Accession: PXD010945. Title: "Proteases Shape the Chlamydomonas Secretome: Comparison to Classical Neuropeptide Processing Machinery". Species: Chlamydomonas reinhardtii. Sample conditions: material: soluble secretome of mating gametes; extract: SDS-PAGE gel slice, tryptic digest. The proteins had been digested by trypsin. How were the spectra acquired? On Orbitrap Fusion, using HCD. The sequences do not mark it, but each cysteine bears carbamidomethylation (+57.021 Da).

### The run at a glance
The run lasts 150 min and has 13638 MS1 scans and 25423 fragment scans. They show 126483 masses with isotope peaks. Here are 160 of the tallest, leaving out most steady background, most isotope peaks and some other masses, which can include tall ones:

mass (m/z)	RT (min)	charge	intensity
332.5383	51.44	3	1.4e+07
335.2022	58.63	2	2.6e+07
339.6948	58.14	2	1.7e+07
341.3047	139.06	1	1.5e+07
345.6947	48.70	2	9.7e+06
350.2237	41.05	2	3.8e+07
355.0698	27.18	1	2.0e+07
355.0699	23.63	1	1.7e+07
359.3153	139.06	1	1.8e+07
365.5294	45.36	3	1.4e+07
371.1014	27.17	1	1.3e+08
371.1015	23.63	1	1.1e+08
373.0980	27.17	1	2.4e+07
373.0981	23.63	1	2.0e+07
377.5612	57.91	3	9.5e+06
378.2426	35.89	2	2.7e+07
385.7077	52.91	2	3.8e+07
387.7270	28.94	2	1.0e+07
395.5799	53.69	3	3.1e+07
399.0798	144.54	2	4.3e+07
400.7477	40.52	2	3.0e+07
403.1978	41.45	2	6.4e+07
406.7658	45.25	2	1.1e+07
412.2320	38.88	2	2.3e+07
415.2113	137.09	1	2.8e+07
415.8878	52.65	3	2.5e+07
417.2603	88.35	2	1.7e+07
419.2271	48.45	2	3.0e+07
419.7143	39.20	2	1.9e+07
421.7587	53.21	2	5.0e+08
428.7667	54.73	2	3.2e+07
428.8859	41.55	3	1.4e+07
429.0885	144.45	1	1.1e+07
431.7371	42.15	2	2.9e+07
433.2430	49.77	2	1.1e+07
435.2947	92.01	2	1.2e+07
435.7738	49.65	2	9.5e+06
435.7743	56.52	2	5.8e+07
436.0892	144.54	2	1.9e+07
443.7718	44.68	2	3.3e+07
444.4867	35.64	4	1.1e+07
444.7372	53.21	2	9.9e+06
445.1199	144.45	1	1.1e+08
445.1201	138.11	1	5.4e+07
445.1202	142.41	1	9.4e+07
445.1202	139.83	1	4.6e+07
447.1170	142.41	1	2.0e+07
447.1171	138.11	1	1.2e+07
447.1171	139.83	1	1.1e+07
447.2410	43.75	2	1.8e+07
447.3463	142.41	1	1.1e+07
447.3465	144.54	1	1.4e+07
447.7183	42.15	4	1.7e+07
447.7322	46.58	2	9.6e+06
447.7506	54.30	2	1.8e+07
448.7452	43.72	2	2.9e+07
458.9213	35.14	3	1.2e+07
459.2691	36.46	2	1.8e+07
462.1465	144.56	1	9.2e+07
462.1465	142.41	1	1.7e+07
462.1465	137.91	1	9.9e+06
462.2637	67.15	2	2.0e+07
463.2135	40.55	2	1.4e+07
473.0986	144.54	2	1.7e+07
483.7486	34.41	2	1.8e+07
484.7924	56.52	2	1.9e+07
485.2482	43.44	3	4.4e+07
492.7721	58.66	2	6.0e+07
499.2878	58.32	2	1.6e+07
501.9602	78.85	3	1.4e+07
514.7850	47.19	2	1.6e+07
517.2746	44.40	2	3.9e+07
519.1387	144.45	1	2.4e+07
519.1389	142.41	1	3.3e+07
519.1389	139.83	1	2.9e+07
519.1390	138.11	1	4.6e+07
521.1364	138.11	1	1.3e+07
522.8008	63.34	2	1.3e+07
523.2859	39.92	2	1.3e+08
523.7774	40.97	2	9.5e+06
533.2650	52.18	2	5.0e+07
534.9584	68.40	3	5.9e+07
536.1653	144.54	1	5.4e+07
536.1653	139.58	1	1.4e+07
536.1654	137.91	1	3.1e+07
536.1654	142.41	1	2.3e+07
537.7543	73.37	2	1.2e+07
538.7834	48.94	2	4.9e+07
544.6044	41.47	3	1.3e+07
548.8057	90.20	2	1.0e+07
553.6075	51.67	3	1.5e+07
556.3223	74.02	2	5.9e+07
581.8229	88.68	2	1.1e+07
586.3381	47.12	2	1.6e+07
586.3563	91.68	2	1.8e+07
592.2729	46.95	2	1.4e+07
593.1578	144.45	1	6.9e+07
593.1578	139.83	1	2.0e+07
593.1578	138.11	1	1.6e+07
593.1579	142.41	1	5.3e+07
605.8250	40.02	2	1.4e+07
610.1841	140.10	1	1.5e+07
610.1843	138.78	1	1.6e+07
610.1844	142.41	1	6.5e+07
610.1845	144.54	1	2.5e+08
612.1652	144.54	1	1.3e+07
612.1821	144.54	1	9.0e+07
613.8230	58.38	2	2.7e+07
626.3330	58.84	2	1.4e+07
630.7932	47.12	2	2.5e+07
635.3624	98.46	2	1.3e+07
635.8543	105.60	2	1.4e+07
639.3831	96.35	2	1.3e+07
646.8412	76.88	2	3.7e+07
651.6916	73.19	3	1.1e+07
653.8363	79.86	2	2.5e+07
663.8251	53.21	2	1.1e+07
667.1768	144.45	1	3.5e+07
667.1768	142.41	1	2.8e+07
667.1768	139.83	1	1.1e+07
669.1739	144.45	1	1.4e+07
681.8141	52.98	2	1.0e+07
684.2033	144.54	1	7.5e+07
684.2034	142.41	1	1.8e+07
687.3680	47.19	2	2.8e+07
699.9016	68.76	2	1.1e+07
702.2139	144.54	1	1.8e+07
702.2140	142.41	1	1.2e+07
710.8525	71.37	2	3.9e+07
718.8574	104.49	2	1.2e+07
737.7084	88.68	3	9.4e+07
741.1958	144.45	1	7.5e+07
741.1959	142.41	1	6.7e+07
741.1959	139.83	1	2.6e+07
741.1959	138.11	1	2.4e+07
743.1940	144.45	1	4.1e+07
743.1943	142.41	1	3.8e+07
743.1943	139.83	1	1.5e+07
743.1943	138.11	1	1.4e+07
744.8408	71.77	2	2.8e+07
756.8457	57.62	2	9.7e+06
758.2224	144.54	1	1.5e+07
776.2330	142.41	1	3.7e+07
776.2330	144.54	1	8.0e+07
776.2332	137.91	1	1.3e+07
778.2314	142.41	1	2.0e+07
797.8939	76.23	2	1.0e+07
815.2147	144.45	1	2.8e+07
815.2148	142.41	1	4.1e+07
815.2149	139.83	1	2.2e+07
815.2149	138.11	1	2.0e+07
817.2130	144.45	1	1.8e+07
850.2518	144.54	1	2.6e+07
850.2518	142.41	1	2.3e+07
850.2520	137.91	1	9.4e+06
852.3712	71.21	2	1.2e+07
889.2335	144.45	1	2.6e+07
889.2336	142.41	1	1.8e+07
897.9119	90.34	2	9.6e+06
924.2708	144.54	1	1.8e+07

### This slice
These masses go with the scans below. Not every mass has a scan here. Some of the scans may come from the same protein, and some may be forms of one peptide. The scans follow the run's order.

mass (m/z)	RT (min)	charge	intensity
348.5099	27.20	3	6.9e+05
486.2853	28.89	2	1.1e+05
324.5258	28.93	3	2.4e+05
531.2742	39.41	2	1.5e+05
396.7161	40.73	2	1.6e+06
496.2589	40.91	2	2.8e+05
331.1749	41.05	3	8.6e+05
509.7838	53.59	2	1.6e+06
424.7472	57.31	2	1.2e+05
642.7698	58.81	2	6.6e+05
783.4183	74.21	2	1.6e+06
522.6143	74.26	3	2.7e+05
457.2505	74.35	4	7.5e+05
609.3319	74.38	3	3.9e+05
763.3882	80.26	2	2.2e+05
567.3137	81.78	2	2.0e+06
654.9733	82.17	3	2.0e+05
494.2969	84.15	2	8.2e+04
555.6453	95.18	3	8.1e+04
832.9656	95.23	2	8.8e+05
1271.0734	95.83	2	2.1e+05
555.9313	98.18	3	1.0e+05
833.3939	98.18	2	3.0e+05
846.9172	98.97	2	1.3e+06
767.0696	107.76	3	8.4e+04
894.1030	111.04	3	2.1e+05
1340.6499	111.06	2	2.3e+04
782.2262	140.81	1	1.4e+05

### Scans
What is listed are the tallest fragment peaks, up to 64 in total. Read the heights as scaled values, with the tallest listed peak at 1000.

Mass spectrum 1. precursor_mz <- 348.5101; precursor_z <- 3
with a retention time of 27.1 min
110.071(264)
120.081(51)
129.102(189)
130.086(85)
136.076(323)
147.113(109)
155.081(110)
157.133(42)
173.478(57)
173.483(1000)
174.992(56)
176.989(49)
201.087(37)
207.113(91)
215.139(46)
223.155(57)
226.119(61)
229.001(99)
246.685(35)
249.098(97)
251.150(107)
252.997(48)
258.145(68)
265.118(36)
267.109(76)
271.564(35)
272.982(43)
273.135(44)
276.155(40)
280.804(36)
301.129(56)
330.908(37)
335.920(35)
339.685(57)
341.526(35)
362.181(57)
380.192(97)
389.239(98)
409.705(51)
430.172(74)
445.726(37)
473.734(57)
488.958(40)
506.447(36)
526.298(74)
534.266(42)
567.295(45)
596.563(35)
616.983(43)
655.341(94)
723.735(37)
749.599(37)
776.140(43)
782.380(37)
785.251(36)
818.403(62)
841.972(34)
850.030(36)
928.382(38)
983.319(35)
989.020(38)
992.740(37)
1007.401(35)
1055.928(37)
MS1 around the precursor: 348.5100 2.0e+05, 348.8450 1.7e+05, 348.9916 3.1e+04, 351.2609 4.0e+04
Fragment assignments: y1 +K at 147.113 | y2 +E at 276.155 | y3 +L at 389.239 | y4 +H at 526.298 | y5 +E at 655.341 | y6 +Y at 818.403 | y6^2 at 409.705 | y8^2 +GA at 473.734 | b2 +PG at 155.081 | b3 +A at 226.119 | y1-H2O at 129.102 | y1-NH3 at 130.086 | y2-H2O at 258.145 | internal EHL-H2O at 362.181 | internal EHL at 380.192 | internal YEH at 430.172 | H immonium at 110.071 | Y immonium at 136.076
Sequences that fit:
#1 PGAYEHLEK - 99%
Source protein: Glutamate-1-semialdehyde 2,1-aminomutase, chloroplastic (GSA, Q39566)

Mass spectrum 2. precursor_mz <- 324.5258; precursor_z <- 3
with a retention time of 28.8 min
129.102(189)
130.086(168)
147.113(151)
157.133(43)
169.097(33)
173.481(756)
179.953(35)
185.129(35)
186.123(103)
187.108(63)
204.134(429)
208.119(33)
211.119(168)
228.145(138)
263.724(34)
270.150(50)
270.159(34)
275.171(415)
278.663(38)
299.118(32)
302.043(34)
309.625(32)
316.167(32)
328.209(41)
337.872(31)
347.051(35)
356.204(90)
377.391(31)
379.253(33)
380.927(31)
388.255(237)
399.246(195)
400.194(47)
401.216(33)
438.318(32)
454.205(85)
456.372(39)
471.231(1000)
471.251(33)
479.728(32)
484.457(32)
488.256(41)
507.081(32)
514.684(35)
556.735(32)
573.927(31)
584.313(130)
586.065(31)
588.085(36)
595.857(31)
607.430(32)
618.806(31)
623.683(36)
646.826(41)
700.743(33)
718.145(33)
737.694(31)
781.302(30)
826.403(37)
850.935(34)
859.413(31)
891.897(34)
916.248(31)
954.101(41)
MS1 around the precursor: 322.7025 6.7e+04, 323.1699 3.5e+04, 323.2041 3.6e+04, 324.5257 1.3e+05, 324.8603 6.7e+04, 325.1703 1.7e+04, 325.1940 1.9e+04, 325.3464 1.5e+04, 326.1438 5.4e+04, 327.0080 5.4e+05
Fragment assignments: y1 +K at 147.113 | y2 +G at 204.134 | y3 +A at 275.171 | y4 +L at 388.255 | b2 +AR at 228.145 | b3 +Q at 356.204 | b4 +D at 471.231 | b5 +I at 584.313 | y1-H2O at 129.102 | y1-NH3 at 130.086 | y2-H2O at 186.123 | y2-NH3 at 187.108 | b2-NH3 at 211.119 | b4-NH3 at 454.205 | a3 at 328.209 | internal LA-CO at 157.133 | internal LA at 185.129 | internal RQD at 400.194
Sequences that fit:
#1 ARQDILAGK - 99%
Source protein: Uncharacterized protein (CHLRE_16g682725v5, A8JBB4)

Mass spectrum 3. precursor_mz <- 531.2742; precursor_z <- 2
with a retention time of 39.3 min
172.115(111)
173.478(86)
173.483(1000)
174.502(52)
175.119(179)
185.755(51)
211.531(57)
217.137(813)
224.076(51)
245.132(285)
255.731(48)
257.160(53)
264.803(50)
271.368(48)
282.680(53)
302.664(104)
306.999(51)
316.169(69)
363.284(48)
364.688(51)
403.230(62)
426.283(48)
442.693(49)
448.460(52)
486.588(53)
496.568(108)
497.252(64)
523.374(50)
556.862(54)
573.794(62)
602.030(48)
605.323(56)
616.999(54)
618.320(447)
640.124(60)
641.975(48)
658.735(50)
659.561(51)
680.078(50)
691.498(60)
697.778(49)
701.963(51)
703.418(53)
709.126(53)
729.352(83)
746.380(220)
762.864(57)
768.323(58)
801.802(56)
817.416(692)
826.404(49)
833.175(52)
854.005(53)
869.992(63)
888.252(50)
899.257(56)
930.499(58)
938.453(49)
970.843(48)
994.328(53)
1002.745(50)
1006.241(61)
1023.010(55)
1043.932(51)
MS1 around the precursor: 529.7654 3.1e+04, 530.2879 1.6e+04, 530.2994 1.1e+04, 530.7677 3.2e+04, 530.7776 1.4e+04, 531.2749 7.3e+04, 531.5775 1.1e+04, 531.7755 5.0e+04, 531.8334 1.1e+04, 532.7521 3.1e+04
Fragment assignments: y1 +R at 175.119 | y3 +ID at 403.230 | y6 +SGA at 618.320 | y7 +Q at 746.380 | y8 +A at 817.416 | y9 +L at 930.499 | b2 +ML at 245.132 | b3 +A at 316.169 | y7-NH3 at 729.352 | y7-H2O^2 at 364.688 | a2 at 217.137
Sequences that fit:
#1 MLAQSGAIDR - 99%
Source protein: Uncharacterized protein (CHLRE_16g682725v5, A8JBB4)

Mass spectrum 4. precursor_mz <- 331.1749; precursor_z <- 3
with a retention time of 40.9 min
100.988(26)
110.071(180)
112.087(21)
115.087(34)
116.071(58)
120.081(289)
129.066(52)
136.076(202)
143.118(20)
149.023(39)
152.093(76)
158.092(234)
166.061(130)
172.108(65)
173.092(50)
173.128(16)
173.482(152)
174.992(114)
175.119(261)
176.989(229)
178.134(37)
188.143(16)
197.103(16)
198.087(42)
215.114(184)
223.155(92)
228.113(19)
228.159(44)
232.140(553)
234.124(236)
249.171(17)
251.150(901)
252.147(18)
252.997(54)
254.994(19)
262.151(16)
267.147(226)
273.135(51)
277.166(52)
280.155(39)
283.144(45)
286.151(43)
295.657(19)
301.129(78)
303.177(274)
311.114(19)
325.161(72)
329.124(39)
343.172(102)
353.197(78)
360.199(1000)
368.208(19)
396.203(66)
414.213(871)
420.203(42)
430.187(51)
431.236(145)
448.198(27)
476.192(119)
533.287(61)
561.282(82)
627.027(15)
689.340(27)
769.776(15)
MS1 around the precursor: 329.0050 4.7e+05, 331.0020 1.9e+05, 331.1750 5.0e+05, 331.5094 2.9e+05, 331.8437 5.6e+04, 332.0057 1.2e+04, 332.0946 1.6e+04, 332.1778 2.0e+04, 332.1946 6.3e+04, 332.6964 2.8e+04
Fragment assignments: y1 +R at 175.119 | y2 +G at 232.140 | y3 +A at 303.177 | y3^2 at 152.093 | y4 +G at 360.199 | y5 +A at 431.236 | b2 +LH at 251.150 | b3 +Y at 414.213 | b4 +F at 561.282 | b6 +AG at 689.340 | y1-NH3 at 158.092 | y2-NH3 at 215.114 | y3-NH3 at 286.151 | y4-NH3 at 343.172 | b3-H2O at 396.203 | a2 at 223.155 | a4 at 533.287 | internal AG at 129.066 | internal HY-CO at 273.135 | internal HY at 301.129 | internal HYF at 448.198 | H immonium at 110.071 | R-NH3 immonium at 112.087 | F immonium at 120.081 | Y immonium at 136.076
Sequences that fit:
#1 LHYFAGAGR - 99%
Source protein: Uncharacterized protein (CHLRE_16g682725v5, A8JBB4)

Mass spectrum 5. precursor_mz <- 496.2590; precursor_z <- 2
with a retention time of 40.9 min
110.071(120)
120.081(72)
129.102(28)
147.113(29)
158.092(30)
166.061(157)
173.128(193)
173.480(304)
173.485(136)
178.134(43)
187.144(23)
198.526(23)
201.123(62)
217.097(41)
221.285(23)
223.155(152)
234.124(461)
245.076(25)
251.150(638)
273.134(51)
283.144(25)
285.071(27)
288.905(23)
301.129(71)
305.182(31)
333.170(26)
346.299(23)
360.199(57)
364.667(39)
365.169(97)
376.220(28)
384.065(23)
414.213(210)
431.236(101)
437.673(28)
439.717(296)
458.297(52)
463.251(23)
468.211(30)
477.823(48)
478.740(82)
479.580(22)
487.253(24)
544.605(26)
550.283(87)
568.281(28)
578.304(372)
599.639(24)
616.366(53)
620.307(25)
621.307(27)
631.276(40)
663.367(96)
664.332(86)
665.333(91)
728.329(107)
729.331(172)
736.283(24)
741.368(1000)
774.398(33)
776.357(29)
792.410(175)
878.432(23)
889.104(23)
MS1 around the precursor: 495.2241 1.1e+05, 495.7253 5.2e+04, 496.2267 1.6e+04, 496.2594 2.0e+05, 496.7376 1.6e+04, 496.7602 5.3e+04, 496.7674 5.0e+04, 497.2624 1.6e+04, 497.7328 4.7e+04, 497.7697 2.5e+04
Same neutral mass as scan 4, at another charge and at about the same time. Recurring here: scan 4's b2, b3, y4 and y5.
Fragment assignments: y4 at 360.199 | y5 +A at 431.236 | y6 +F at 578.304 | y7 +Y at 741.368 | y8 +H at 878.432 | y8^2 at 439.717 | b2 +LH at 251.150 | b3 +Y at 414.213 | y1-NH3 at 158.092 | a2 at 223.155 | parent-H2O^2 at 487.253 | internal HY-CO at 273.134 | internal HY at 301.129 | H immonium at 110.071 | F immonium at 120.081
Sequences that fit:
#1 LHYFAGAGR - 99%
Source protein: Uncharacterized protein (CHLRE_16g682725v5, A8JBB4)

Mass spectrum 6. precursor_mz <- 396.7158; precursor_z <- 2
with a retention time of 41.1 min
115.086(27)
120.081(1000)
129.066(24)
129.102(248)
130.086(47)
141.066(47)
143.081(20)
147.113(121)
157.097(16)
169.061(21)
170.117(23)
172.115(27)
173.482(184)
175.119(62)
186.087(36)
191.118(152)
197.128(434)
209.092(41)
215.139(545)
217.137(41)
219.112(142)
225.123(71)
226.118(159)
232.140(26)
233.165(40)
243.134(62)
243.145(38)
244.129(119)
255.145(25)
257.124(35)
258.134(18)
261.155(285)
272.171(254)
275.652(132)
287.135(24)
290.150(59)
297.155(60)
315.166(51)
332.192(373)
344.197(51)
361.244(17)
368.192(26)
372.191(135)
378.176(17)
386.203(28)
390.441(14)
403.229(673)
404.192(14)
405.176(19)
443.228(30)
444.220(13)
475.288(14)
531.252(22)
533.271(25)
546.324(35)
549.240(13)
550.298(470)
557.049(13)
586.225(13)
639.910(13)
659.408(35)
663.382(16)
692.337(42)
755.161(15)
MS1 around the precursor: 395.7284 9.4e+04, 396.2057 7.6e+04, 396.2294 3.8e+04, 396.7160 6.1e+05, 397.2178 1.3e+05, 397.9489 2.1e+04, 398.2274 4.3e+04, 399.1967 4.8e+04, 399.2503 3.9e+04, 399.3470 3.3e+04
Fragment assignments: y1 +K at 147.113 | y2 +N at 261.155 | y3 +A at 332.192 | y4 +A at 403.229 | y5 +F at 550.298 | y5^2 at 275.652 | y6 +L at 663.382 | b2 +EL at 243.134 | y1-H2O at 129.102 | y1-NH3 at 130.086 | y2-H2O at 243.145 | y2-NH3 at 244.129 | y3-NH3 at 315.166 | y4-NH3 at 386.203 | y5-NH3 at 533.271 | b2-H2O at 225.123 | b3-H2O at 372.191 | b4-H2O at 443.228 | a2 at 215.139 | internal AA-CO at 115.086 | internal AA at 143.081 | internal AN at 186.087 | internal FA-CO at 191.118 | internal FA at 219.112 | internal AAN at 257.124 | internal FAA at 290.150 | internal FAAN at 404.192 | F immonium at 120.081
Sequences that fit:
#1 ELFAANK - 99%
Source protein: Glutamate-1-semialdehyde 2,1-aminomutase, chloroplastic (GSA, Q39566)

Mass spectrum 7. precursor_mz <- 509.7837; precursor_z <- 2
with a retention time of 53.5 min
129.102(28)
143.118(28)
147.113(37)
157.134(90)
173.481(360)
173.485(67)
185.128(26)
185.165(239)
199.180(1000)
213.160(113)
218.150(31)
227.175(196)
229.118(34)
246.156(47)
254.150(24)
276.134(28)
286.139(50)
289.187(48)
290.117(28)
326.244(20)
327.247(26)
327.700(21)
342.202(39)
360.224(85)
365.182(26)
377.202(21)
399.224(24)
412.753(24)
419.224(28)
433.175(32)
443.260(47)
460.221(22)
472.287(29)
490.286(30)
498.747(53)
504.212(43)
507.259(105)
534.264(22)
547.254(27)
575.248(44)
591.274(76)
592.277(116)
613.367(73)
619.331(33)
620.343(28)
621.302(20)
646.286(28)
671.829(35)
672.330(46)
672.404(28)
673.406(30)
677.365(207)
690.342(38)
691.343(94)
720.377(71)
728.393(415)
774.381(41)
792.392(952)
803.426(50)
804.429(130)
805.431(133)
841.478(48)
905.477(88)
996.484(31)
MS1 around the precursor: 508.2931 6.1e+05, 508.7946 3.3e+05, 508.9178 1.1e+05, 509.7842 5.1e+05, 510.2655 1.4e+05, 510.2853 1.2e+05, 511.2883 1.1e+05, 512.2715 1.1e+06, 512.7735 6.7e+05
Fragment assignments: y1 +K at 147.113 | y2 +A at 218.150 | y3 +A at 289.187 | y4 +A at 360.224 | y5 +M[+15.9949] at 507.259 | y6 +I at 620.343 | y7 +G at 677.365 | y8 +D at 792.392 | y9 +I at 905.477 | b2 +LI at 227.175 | b3 +D at 342.202 | b4 +G at 399.224 | y1-H2O at 129.102 | y5-CH4SO at 443.260 | y7-CH4SO at 613.367 | y8-CH4SO at 728.393 | y8-H2O at 774.381 | y9-CH4SO at 841.478 | a2 at 199.180 | internal ID at 229.118 | internal IDG at 286.139 | internal M[+15.9949]AA at 290.117 | internal DGIM[+15.9949] at 433.175
Sequences that fit:
#1 LIDGIM[+15.9949]AAAK - 99%
Source protein: Glutamate-1-semialdehyde 2,1-aminomutase, chloroplastic (GSA, Q39566)

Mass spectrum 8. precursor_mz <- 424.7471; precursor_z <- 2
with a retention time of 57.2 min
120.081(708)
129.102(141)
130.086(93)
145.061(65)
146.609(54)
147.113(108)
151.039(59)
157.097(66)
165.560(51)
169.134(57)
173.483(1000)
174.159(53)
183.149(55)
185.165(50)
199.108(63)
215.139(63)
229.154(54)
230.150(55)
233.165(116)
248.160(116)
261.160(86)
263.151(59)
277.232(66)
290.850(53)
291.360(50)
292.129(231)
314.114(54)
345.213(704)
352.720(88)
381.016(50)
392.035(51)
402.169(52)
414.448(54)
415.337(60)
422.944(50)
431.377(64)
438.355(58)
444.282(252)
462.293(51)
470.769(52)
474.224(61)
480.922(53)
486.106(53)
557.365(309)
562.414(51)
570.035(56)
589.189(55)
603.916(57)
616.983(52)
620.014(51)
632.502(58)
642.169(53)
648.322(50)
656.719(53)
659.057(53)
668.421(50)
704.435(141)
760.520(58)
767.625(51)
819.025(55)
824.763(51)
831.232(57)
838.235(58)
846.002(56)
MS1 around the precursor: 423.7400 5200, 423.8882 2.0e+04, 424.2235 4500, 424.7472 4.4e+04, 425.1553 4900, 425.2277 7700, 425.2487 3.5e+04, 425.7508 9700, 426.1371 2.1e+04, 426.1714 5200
Fragment assignments: y1 +K at 147.113 | y2 +T at 248.160 | y3 +P at 345.213 | y4 +V at 444.282 | y5 +I at 557.365 | y6 +F at 704.435 | y6^2 at 352.720 | b2 +SG at 145.061 | b3 +F at 292.129 | y1-H2O at 129.102 | y1-NH3 at 130.086 | y2-H2O at 230.150 | internal PT at 199.108 | internal FI-CO at 233.165 | internal FI at 261.160 | F immonium at 120.081
Sequences that fit:
#1 SGFIVPTK - 99%
Source protein: Glutamate-1-semialdehyde 2,1-aminomutase, chloroplastic (GSA, Q39566)

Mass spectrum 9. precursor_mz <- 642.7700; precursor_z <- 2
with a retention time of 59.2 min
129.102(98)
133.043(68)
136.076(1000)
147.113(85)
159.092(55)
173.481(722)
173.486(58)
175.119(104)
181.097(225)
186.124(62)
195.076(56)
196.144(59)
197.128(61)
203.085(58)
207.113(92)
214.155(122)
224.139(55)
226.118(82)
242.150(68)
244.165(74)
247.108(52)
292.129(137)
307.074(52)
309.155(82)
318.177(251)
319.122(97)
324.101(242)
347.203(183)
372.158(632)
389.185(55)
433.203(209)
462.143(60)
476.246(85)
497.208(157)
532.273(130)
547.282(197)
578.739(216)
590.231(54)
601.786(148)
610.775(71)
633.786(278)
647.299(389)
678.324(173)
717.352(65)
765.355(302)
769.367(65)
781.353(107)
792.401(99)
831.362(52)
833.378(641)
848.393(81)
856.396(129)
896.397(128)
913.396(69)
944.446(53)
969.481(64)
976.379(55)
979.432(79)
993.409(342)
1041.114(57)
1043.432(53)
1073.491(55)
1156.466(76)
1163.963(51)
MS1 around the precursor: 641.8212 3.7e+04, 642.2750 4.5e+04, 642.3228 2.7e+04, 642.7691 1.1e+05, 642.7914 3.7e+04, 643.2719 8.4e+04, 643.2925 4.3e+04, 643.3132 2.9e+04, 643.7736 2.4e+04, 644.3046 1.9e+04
Fragment assignments: y1 +K at 147.113 | y3 +GN at 318.177 | y4 +D at 433.203 | y5 +V at 532.273 | y6 +D at 647.299 | y7 +W at 833.378 | y8 +C at 993.409 | y8^2 at 497.208 | y9 +Y at 1156.466 | y9^2 at 578.739 | b3 +GAY at 292.129 | y1-H2O at 129.102 | y8-NH3 at 976.379 | internal CWD at 462.143 | C(cam) immonium at 133.043 | Y immonium at 136.076 | W immonium at 159.092
Sequences that fit:
#1 GAYCWDVDGNK - 99%
Source protein: Glutamate-1-semialdehyde 2,1-aminomutase, chloroplastic (GSA, Q39566)

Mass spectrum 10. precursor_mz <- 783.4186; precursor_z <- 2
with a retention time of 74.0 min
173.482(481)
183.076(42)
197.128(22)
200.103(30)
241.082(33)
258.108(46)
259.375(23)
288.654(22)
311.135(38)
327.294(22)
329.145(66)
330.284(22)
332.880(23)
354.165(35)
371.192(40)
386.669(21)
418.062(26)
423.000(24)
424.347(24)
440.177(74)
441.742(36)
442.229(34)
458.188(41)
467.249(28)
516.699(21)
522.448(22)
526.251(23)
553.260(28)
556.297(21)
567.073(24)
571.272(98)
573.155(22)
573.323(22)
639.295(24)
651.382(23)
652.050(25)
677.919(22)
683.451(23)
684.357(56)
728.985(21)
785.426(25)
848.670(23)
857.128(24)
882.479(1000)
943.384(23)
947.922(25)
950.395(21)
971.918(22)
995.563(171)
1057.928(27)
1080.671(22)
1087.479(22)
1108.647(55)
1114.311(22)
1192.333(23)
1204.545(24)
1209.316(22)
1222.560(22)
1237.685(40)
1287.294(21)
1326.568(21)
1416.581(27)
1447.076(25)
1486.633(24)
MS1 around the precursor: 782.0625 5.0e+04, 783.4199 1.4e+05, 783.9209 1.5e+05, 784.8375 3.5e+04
Fragment assignments: y8 at 785.426 | y9 +P at 882.479 | y9^2 at 441.742 | y10 +L at 995.563 | y11 +L at 1108.647 | y12 +E at 1237.685 | b3 +EAQ at 329.145 | b4 +E at 458.188 | b5 +L at 571.272 | b6 +L at 684.357 | b2-H2O at 183.076 | b3-H2O at 311.135 | b4-H2O at 440.177 | b5-H2O at 553.260 | internal PV at 197.128 | internal AQ at 200.103 | internal QE at 258.108 | internal QEL at 371.192 | internal AQEL at 442.229
Sequences that fit:
#1 EAQELLPGGVNSPVR - 90%
Source protein: Glutamate-1-semialdehyde 2,1-aminomutase, chloroplastic (GSA, Q39566)

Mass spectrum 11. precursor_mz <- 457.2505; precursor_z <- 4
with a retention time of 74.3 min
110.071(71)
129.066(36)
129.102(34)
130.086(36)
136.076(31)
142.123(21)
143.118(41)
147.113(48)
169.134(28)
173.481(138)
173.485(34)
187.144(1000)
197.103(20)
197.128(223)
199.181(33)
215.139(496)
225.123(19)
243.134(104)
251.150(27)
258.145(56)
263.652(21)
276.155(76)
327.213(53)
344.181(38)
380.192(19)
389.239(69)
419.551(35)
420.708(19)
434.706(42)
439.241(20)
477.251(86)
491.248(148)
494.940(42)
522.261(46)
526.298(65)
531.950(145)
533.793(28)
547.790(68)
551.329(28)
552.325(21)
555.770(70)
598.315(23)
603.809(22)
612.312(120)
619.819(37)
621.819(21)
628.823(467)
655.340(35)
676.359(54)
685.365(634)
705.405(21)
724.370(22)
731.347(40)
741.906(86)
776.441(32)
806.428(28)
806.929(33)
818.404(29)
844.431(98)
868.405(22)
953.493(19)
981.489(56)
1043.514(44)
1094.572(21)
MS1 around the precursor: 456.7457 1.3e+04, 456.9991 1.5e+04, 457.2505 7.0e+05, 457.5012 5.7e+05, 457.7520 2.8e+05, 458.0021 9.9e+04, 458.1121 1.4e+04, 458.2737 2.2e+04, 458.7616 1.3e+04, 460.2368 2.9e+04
Compared with scan 1, the neutral mass is about 782.46 Da heavier. The peaks in common include scan 1's y1, y2, y3, y4, y5 and y6.
Fragment assignments: y1 +K at 147.113 | y2 +E at 276.155 | y3 +L at 389.239 | y4 +H at 526.298 | y4^2 at 263.652 | y5 +E at 655.340 | y6 +Y at 818.404 | y9 +PGA at 1043.514 | y9^2 at 522.261 | y11^2 +GR at 628.823 | y11^3 at 419.551 | y12^2 +L at 685.365 | y13^2 +I at 741.906 | y13^3 at 494.940 | y14^2 +E at 806.428 | b2 +TL at 215.139 | b3 +E at 344.181 | y1-H2O at 129.102 | y1-NH3 at 130.086 | y2-H2O at 258.145 | y11-H2O^2 at 619.819 | y12-H2O^2 at 676.359 | b2-H2O at 197.128 | a2 at 187.144 | internal GA at 129.066 | internal LE-H2O at 225.123 | internal LE at 243.134 | internal HL at 251.150 | internal LGR at 327.213 | internal EHL at 380.192 | H immonium at 110.071 | Y immonium at 136.076 | y14^2+i at 806.929
Sequences that fit:
#1 TLEILGRPGAYEHLEK - 99%
Source protein: Glutamate-1-semialdehyde 2,1-aminomutase, chloroplastic (GSA, Q39566)

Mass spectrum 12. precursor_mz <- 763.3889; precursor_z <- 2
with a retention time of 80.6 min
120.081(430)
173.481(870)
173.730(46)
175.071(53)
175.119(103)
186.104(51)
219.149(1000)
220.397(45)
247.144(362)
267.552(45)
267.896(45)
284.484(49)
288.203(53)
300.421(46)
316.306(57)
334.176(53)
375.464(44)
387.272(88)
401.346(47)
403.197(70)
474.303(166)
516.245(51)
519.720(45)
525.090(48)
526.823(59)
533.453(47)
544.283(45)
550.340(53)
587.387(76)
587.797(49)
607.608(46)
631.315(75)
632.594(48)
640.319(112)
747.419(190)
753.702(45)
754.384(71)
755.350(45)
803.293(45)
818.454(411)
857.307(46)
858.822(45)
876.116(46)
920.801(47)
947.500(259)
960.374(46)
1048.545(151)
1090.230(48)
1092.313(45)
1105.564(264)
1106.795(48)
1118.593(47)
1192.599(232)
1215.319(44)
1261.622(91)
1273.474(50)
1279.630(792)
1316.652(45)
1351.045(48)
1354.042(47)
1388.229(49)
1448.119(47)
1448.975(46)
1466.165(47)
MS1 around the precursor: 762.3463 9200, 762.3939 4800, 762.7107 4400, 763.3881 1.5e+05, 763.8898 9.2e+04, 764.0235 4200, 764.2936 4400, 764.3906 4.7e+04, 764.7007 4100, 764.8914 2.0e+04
Fragment assignments: y1 +R at 175.119 | y2 +L at 288.203 | y3 +V at 387.272 | y4 +S at 474.303 | y5 +L at 587.387 | y6 +C at 747.419 | y7 +A at 818.454 | y8 +E at 947.500 | y9 +T at 1048.545 | y10 +G at 1105.564 | y11 +S at 1192.599 | y12 +S at 1279.630 | y12^2 at 640.319 | b2 +FV at 247.144 | b3 +S at 334.176 | y10-H2O^2 at 544.283 | y11-H2O^2 at 587.797 | y12-H2O at 1261.622 | y12-H2O^2 at 631.315 | b4-H2O at 403.197 | a2 at 219.149 | parent-H2O^2 at 754.384 | internal SS at 175.071 | F immonium at 120.081
Sequences that fit:
#1 FVSSGTEACLSVLR - 99%
Source protein: Glutamate-1-semialdehyde 2,1-aminomutase, chloroplastic (GSA, Q39566)

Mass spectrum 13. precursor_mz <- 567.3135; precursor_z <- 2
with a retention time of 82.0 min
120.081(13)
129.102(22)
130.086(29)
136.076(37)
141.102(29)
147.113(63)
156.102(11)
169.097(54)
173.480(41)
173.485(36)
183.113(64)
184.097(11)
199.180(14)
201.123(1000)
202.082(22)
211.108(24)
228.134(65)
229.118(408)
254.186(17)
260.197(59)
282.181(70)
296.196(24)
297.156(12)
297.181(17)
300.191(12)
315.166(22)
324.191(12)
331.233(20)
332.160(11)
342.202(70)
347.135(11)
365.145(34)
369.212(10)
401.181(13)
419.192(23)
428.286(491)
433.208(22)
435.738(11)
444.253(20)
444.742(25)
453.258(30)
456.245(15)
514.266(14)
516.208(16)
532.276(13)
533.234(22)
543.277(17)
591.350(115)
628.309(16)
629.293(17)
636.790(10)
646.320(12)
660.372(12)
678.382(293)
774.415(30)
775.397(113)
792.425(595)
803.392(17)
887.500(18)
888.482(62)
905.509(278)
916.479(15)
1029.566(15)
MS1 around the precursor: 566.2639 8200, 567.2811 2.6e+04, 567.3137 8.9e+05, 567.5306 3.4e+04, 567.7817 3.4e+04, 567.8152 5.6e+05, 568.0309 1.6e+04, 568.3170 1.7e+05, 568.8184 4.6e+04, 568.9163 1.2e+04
Fragment assignments: y1 +K at 147.113 | y2 +I at 260.197 | y3 +A at 331.233 | y4 +P at 428.286 | y5 +Y at 591.350 | y6 +S at 678.382 | y7 +N at 792.425 | y8 +L at 905.509 | y8^2 at 453.258 | b2 +DL at 229.118 | b3 +L at 342.202 | b4 +N at 456.245 | b5 +S at 543.277 | b7 +YP at 803.392 | y1-H2O at 129.102 | y1-NH3 at 130.086 | y6-H2O at 660.372 | y7-H2O at 774.415 | y7-NH3 at 775.397 | y8-H2O at 887.500 | y8-NH3 at 888.482 | y8-H2O^2 at 444.253 | y8-NH3^2 at 444.742 | b2-H2O at 211.108 | b3-H2O at 324.191 | a2 at 201.123 | internal PA-CO at 141.102 | internal PA at 169.097 | internal NS at 202.082 | internal LN at 228.134 | internal PAI at 282.181 | internal LNS-H2O at 297.156 | internal LNS at 315.166 | internal YPA at 332.160 | internal NSY-H2O at 347.135 | internal NSY at 365.145 | internal SYPA at 419.192 | Y immonium at 136.076
Sequences that fit:
#1 DLLNSYPAIK - 99%
Source protein: Uncharacterized protein (CHLRE_16g682725v5, A8JBB4)

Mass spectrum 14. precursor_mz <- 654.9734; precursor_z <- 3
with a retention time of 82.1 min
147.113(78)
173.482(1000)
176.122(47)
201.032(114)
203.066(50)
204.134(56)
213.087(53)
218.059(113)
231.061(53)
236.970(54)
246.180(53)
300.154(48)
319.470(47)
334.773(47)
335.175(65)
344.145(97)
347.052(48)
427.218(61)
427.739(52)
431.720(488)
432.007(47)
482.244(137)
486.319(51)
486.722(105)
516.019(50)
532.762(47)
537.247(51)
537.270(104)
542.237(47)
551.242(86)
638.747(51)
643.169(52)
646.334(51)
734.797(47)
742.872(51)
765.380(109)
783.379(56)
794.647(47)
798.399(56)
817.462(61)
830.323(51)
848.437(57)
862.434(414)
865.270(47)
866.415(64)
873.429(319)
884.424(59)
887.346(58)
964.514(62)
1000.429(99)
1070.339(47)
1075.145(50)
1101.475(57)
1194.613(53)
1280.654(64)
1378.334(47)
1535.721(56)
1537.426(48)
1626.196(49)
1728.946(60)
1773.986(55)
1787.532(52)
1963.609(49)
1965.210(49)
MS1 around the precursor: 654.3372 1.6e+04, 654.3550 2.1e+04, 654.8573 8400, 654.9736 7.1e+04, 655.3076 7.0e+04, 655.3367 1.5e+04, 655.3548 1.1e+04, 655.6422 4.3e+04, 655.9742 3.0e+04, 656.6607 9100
Fragment assignments: y1 +K at 147.113 | y2 +G at 204.134 | y3 +M at 335.175 | y5 +TT at 537.270 | y7 +DL at 765.380 | y8 +P at 862.434 | y8^2 at 431.720 | y9^2 +T at 482.244 | y12 +FGI at 1280.654 | y16^2 at 873.429 | b2 +GC at 218.059 | b7 at 830.323 | b8 +G at 887.346 | b9 +I at 1000.429 | b10 +T at 1101.475 | b10^2 at 551.242 | b10-H2O^2 at 542.237 | internal ITPD at 427.218
Sequences that fit:
#1 GCAQEHFGITPDLTTMGK - 99%
Source protein: Glutamate-1-semialdehyde 2,1-aminomutase, chloroplastic (GSA, Q39566)

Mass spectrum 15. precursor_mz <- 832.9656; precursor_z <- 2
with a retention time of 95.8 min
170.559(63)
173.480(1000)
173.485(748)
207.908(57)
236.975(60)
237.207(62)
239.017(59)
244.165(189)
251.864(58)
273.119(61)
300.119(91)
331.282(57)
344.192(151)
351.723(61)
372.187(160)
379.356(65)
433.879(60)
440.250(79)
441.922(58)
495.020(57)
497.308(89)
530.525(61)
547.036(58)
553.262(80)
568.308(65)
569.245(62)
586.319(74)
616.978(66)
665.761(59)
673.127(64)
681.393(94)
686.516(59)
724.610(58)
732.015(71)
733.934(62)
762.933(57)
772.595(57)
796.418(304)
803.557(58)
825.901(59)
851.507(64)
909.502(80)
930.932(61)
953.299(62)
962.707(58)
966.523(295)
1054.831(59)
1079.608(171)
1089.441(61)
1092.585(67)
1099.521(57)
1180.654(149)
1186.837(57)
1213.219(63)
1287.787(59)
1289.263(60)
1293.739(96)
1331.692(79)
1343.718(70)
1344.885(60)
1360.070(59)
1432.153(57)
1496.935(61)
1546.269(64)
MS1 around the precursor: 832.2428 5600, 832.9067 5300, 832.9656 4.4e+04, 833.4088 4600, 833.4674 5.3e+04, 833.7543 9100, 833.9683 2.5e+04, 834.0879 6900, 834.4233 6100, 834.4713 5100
Fragment assignments: y2 +PK at 244.165 | y5 +PGV at 497.308 | y8 +PDS at 796.418 | y9 +L at 909.502 | y10 +G at 966.523 | y11 +L at 1079.608 | y12 +T at 1180.654 | y13 +I at 1293.739 | b4 at 273.119 | b5 +V at 372.187 | b7 +IT at 586.319 | b7-H2O at 568.308 | b8-H2O at 681.393 | a5 at 344.192 | internal PDS at 300.119 | internal PDSPGV at 553.262
Sequences that fit:
#1 AGSGVITLGLPDSPGVPK - 99%
Source protein: Glutamate-1-semialdehyde 2,1-aminomutase, chloroplastic (GSA, Q39566)

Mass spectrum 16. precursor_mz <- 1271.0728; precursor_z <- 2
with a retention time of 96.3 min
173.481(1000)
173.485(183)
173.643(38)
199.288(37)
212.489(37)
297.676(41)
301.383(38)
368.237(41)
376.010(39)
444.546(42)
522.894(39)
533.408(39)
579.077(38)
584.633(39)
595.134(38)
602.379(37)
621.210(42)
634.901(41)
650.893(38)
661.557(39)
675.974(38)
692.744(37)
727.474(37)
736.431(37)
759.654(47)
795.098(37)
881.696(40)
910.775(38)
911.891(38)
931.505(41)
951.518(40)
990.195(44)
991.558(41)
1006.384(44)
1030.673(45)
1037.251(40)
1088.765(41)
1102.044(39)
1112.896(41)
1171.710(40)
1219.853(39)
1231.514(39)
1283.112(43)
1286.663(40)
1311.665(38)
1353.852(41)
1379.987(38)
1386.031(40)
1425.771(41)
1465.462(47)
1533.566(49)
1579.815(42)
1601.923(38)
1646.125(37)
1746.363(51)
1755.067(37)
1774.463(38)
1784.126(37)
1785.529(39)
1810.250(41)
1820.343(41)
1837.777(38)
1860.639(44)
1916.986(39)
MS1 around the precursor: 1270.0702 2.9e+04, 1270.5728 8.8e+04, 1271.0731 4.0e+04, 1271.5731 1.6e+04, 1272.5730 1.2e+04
Fragment assignments: no ion series assigned
Sequences that fit: no peptide assigned

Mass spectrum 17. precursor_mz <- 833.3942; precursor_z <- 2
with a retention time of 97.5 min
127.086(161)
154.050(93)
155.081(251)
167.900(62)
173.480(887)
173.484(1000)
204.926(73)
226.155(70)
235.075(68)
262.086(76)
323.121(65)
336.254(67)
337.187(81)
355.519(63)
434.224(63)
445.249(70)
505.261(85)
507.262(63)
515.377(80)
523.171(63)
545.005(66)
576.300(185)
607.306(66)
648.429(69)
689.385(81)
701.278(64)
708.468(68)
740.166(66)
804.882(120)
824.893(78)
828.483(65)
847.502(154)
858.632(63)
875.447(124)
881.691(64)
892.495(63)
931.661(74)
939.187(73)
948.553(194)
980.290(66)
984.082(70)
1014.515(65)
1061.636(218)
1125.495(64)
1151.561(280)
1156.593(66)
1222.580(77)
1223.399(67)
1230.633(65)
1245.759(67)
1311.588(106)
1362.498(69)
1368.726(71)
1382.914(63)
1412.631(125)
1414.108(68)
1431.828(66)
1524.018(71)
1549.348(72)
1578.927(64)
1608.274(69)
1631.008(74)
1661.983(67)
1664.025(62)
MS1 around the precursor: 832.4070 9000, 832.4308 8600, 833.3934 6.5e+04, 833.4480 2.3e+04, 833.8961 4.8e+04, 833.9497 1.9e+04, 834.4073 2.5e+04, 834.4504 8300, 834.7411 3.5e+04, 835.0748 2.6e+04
Fragment assignments: y4 at 434.224 | y5 +A at 505.261 | y6 +A at 576.300 | y7 +L at 689.385 | y9 +DA at 875.447 | y11 +FE at 1151.561 | y12 +C at 1311.588 | y13 +T at 1412.631 | y15^2 +PV at 804.882 | b2 +GP at 155.081 | b4-H2O at 337.187 | a2 at 127.086 | a3 at 226.155
Sequences that fit:
#1 GPVTCFEDALAADTAK - 99%
Source protein: Glutamate-1-semialdehyde 2,1-aminomutase, chloroplastic (GSA, Q39566)
Further peaks fit a co-eluting peptide: SM[+15.9949]GEALITPTVIYVR, charge 2, m/z 833.45; its peaks: b2 at 235.075 | y7 at 847.502 | y8 at 948.553 | y9 at 1061.636 | y11 at 1245.759 | y13 at 1431.828

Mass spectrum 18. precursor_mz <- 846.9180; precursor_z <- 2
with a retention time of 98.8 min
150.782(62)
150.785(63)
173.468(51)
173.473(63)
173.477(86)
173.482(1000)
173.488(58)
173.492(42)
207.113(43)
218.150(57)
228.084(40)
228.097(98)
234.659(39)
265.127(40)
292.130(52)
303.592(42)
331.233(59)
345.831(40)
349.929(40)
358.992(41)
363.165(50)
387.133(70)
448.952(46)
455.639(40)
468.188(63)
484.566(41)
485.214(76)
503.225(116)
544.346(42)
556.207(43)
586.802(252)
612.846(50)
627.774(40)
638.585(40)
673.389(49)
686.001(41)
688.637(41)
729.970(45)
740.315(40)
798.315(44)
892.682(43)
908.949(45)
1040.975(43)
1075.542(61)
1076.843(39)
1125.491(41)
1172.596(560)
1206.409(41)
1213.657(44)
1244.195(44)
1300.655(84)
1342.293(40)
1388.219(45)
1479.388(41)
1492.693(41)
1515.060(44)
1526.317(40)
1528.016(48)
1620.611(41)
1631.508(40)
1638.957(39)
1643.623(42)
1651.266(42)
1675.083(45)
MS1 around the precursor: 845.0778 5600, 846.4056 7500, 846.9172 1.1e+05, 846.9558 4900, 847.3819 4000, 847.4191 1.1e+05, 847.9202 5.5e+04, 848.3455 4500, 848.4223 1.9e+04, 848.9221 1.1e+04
Fragment assignments: y2 +AK at 218.150 | y3 +L at 331.233 | y5 +NV at 544.346 | y6 +E at 673.389 | y9 +CEL at 1075.542 | y10 +P at 1172.596 | y10^2 at 586.802 | y12 +GA at 1300.655 | b3-H2O at 228.097 | b6-H2O at 503.225 | internal SFG at 292.130 | internal SFGA at 363.165 | internal PCE at 387.133
Sequences that fit:
#1 GTSFGAPCELENVLAK - 90%
Source protein: Glutamate-1-semialdehyde 2,1-aminomutase, chloroplastic (GSA, Q39566)

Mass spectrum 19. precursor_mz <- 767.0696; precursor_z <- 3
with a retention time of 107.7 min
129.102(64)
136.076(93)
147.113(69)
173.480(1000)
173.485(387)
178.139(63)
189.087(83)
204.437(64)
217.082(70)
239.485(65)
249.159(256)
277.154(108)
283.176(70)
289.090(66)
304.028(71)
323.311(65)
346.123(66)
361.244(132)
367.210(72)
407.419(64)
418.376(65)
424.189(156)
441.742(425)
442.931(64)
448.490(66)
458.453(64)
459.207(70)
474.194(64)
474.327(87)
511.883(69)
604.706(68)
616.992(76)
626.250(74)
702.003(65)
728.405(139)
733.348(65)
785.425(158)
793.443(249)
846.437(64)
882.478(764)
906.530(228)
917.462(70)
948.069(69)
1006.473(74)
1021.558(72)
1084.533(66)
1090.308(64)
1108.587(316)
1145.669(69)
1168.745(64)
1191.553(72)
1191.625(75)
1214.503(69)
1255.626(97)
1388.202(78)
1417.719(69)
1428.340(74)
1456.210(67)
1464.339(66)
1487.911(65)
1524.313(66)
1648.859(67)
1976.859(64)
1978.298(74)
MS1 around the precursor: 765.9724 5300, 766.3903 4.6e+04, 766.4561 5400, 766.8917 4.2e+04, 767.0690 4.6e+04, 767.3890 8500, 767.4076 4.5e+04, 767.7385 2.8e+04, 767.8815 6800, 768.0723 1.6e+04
Compared with scan 10, the neutral mass is about 733.36 Da heavier. Recurring here: scan 10's y8, y9 and y9^2. Shifted by that mass: that scan's b4 to 1191.553 (b10 here), b6 to 1417.719 (b12 here).
Fragment assignments: y7 at 728.405 | y8 +G at 785.425 | y9 +P at 882.478 | y9^2 at 441.742 | b2 +SE at 217.082 | b3 +E at 346.123 | b4 +I at 459.207 | b10 at 1191.553 | b12 +LL at 1417.719 | a2 at 189.087
Sequences that fit:
#1 SEEIFKEAQELLPGGVNSPVR - 90%
Source protein: Glutamate-1-semialdehyde 2,1-aminomutase, chloroplastic (GSA, Q39566)

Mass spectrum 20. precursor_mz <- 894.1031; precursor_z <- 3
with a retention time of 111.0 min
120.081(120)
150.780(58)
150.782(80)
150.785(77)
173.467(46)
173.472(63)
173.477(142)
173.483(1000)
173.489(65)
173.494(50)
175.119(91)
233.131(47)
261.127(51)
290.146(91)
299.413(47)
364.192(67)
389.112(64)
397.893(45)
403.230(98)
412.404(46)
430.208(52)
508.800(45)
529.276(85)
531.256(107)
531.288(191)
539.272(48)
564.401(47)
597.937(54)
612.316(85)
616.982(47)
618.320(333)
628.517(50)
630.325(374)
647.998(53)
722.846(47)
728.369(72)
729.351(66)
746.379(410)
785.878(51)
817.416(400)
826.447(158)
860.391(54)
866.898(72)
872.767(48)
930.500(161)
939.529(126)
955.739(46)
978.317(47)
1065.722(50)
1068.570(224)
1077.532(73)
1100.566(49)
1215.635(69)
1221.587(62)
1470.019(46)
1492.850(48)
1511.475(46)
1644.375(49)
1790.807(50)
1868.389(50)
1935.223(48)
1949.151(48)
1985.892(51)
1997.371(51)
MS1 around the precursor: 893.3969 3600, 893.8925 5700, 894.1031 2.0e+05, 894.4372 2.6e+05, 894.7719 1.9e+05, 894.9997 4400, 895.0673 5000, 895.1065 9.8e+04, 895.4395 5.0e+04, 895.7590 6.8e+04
Compared with scan 3, the neutral mass is about 1618.75 Da heavier. The peaks in common include that scan's y1, y3, y6, y7, y8 and y9.
Fragment assignments: y1 +R at 175.119 | y2 +D at 290.146 | y3 +I at 403.230 | y5 +GA at 531.288 | y6 +S at 618.320 | y7 +Q at 746.379 | y8 +A at 817.416 | y9 +L at 930.500 | y10 +M[+15.9949] at 1077.532 | y10^2 at 539.272 | y12 +GS at 1221.587 | b5 at 531.256 | b6 +V at 630.325 | b8 +PV at 826.447 | b9 +L at 939.529 | b10 +E at 1068.570 | b11 +F at 1215.635 | y7-H2O at 728.369 | y7-NH3 at 729.351 | y11-CH4SO at 1100.566 | b6-H2O at 612.316 | parent-CH4SO^3 at 872.767 | internal M[+15.9949]L-CO at 233.131 | internal M[+15.9949]L at 261.127 | internal PFGQ at 430.208 | internal PFGQV at 529.276 | F immonium at 120.081
Sequences that fit:
#1 TPFGQVPVLEFEDGSM[+15.9949]LAQSGAIDR - 99%
Source protein: Uncharacterized protein (CHLRE_16g682725v5, A8JBB4)

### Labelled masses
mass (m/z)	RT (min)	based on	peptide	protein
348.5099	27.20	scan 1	PGAYEHLEK	GSA
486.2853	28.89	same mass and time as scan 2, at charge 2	ARQDILAGK	Uncharacterized protein (A8JBB4)
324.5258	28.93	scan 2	ARQDILAGK	Uncharacterized protein (A8JBB4)
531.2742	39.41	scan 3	MLAQSGAIDR	Uncharacterized protein (A8JBB4)
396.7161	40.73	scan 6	ELFAANK	GSA
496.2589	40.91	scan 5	LHYFAGAGR	Uncharacterized protein (A8JBB4)
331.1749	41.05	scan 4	LHYFAGAGR	Uncharacterized protein (A8JBB4)
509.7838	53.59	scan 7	LIDGIM[+15.9949]AAAK	GSA
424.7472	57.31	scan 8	SGFIVPTK	GSA
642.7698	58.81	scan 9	GAYCWDVDGNK	GSA
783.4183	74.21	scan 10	EAQELLPGGVNSPVR	GSA
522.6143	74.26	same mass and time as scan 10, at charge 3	EAQELLPGGVNSPVR	GSA
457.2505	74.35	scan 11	TLEILGRPGAYEHLEK	GSA
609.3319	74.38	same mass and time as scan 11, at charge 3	TLEILGRPGAYEHLEK	GSA
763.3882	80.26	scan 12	FVSSGTEACLSVLR	GSA
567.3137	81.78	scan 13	DLLNSYPAIK	Uncharacterized protein (A8JBB4)
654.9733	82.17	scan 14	GCAQEHFGITPDLTTMGK	GSA
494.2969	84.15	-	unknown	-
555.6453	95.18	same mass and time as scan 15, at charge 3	AGSGVITLGLPDSPGVPK	GSA
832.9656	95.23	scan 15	AGSGVITLGLPDSPGVPK	GSA
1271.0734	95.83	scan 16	unknown	-
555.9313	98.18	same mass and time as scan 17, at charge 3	GPVTCFEDALAADTAK	GSA
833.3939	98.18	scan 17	GPVTCFEDALAADTAK	GSA
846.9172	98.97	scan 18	GTSFGAPCELENVLAK	GSA
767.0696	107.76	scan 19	SEEIFKEAQELLPGGVNSPVR	GSA
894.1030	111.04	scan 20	TPFGQVPVLEFEDGSM[+15.9949]LAQSGAIDR	Uncharacterized protein (A8JBB4)
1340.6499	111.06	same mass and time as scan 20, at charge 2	TPFGQVPVLEFEDGSM[+15.9949]LAQSGAIDR	Uncharacterized protein (A8JBB4)
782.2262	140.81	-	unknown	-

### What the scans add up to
- Scans 1, 6, 7, 8, 9, 10, 11, 12, 14, 15, 17, 18 and 19: 13 peptides of Glutamate-1-semialdehyde 2,1-aminomutase, chloroplastic (GSA, Q39566). These scans cover residues 42-62, 79-89, 120-135, 149-162, 191-208, 227-233, 248-255, 286-303, 349-364, 369-378 and 400-415 of its 463 residues.
- Scans 2, 3, 4, 5, 13 and 20: 5 peptides of Uncharacterized protein (CHLRE_16g682725v5, A8JBB4). These scans cover residues 5-13, 45-69, 116-124 and 177-186 of its 217 residues.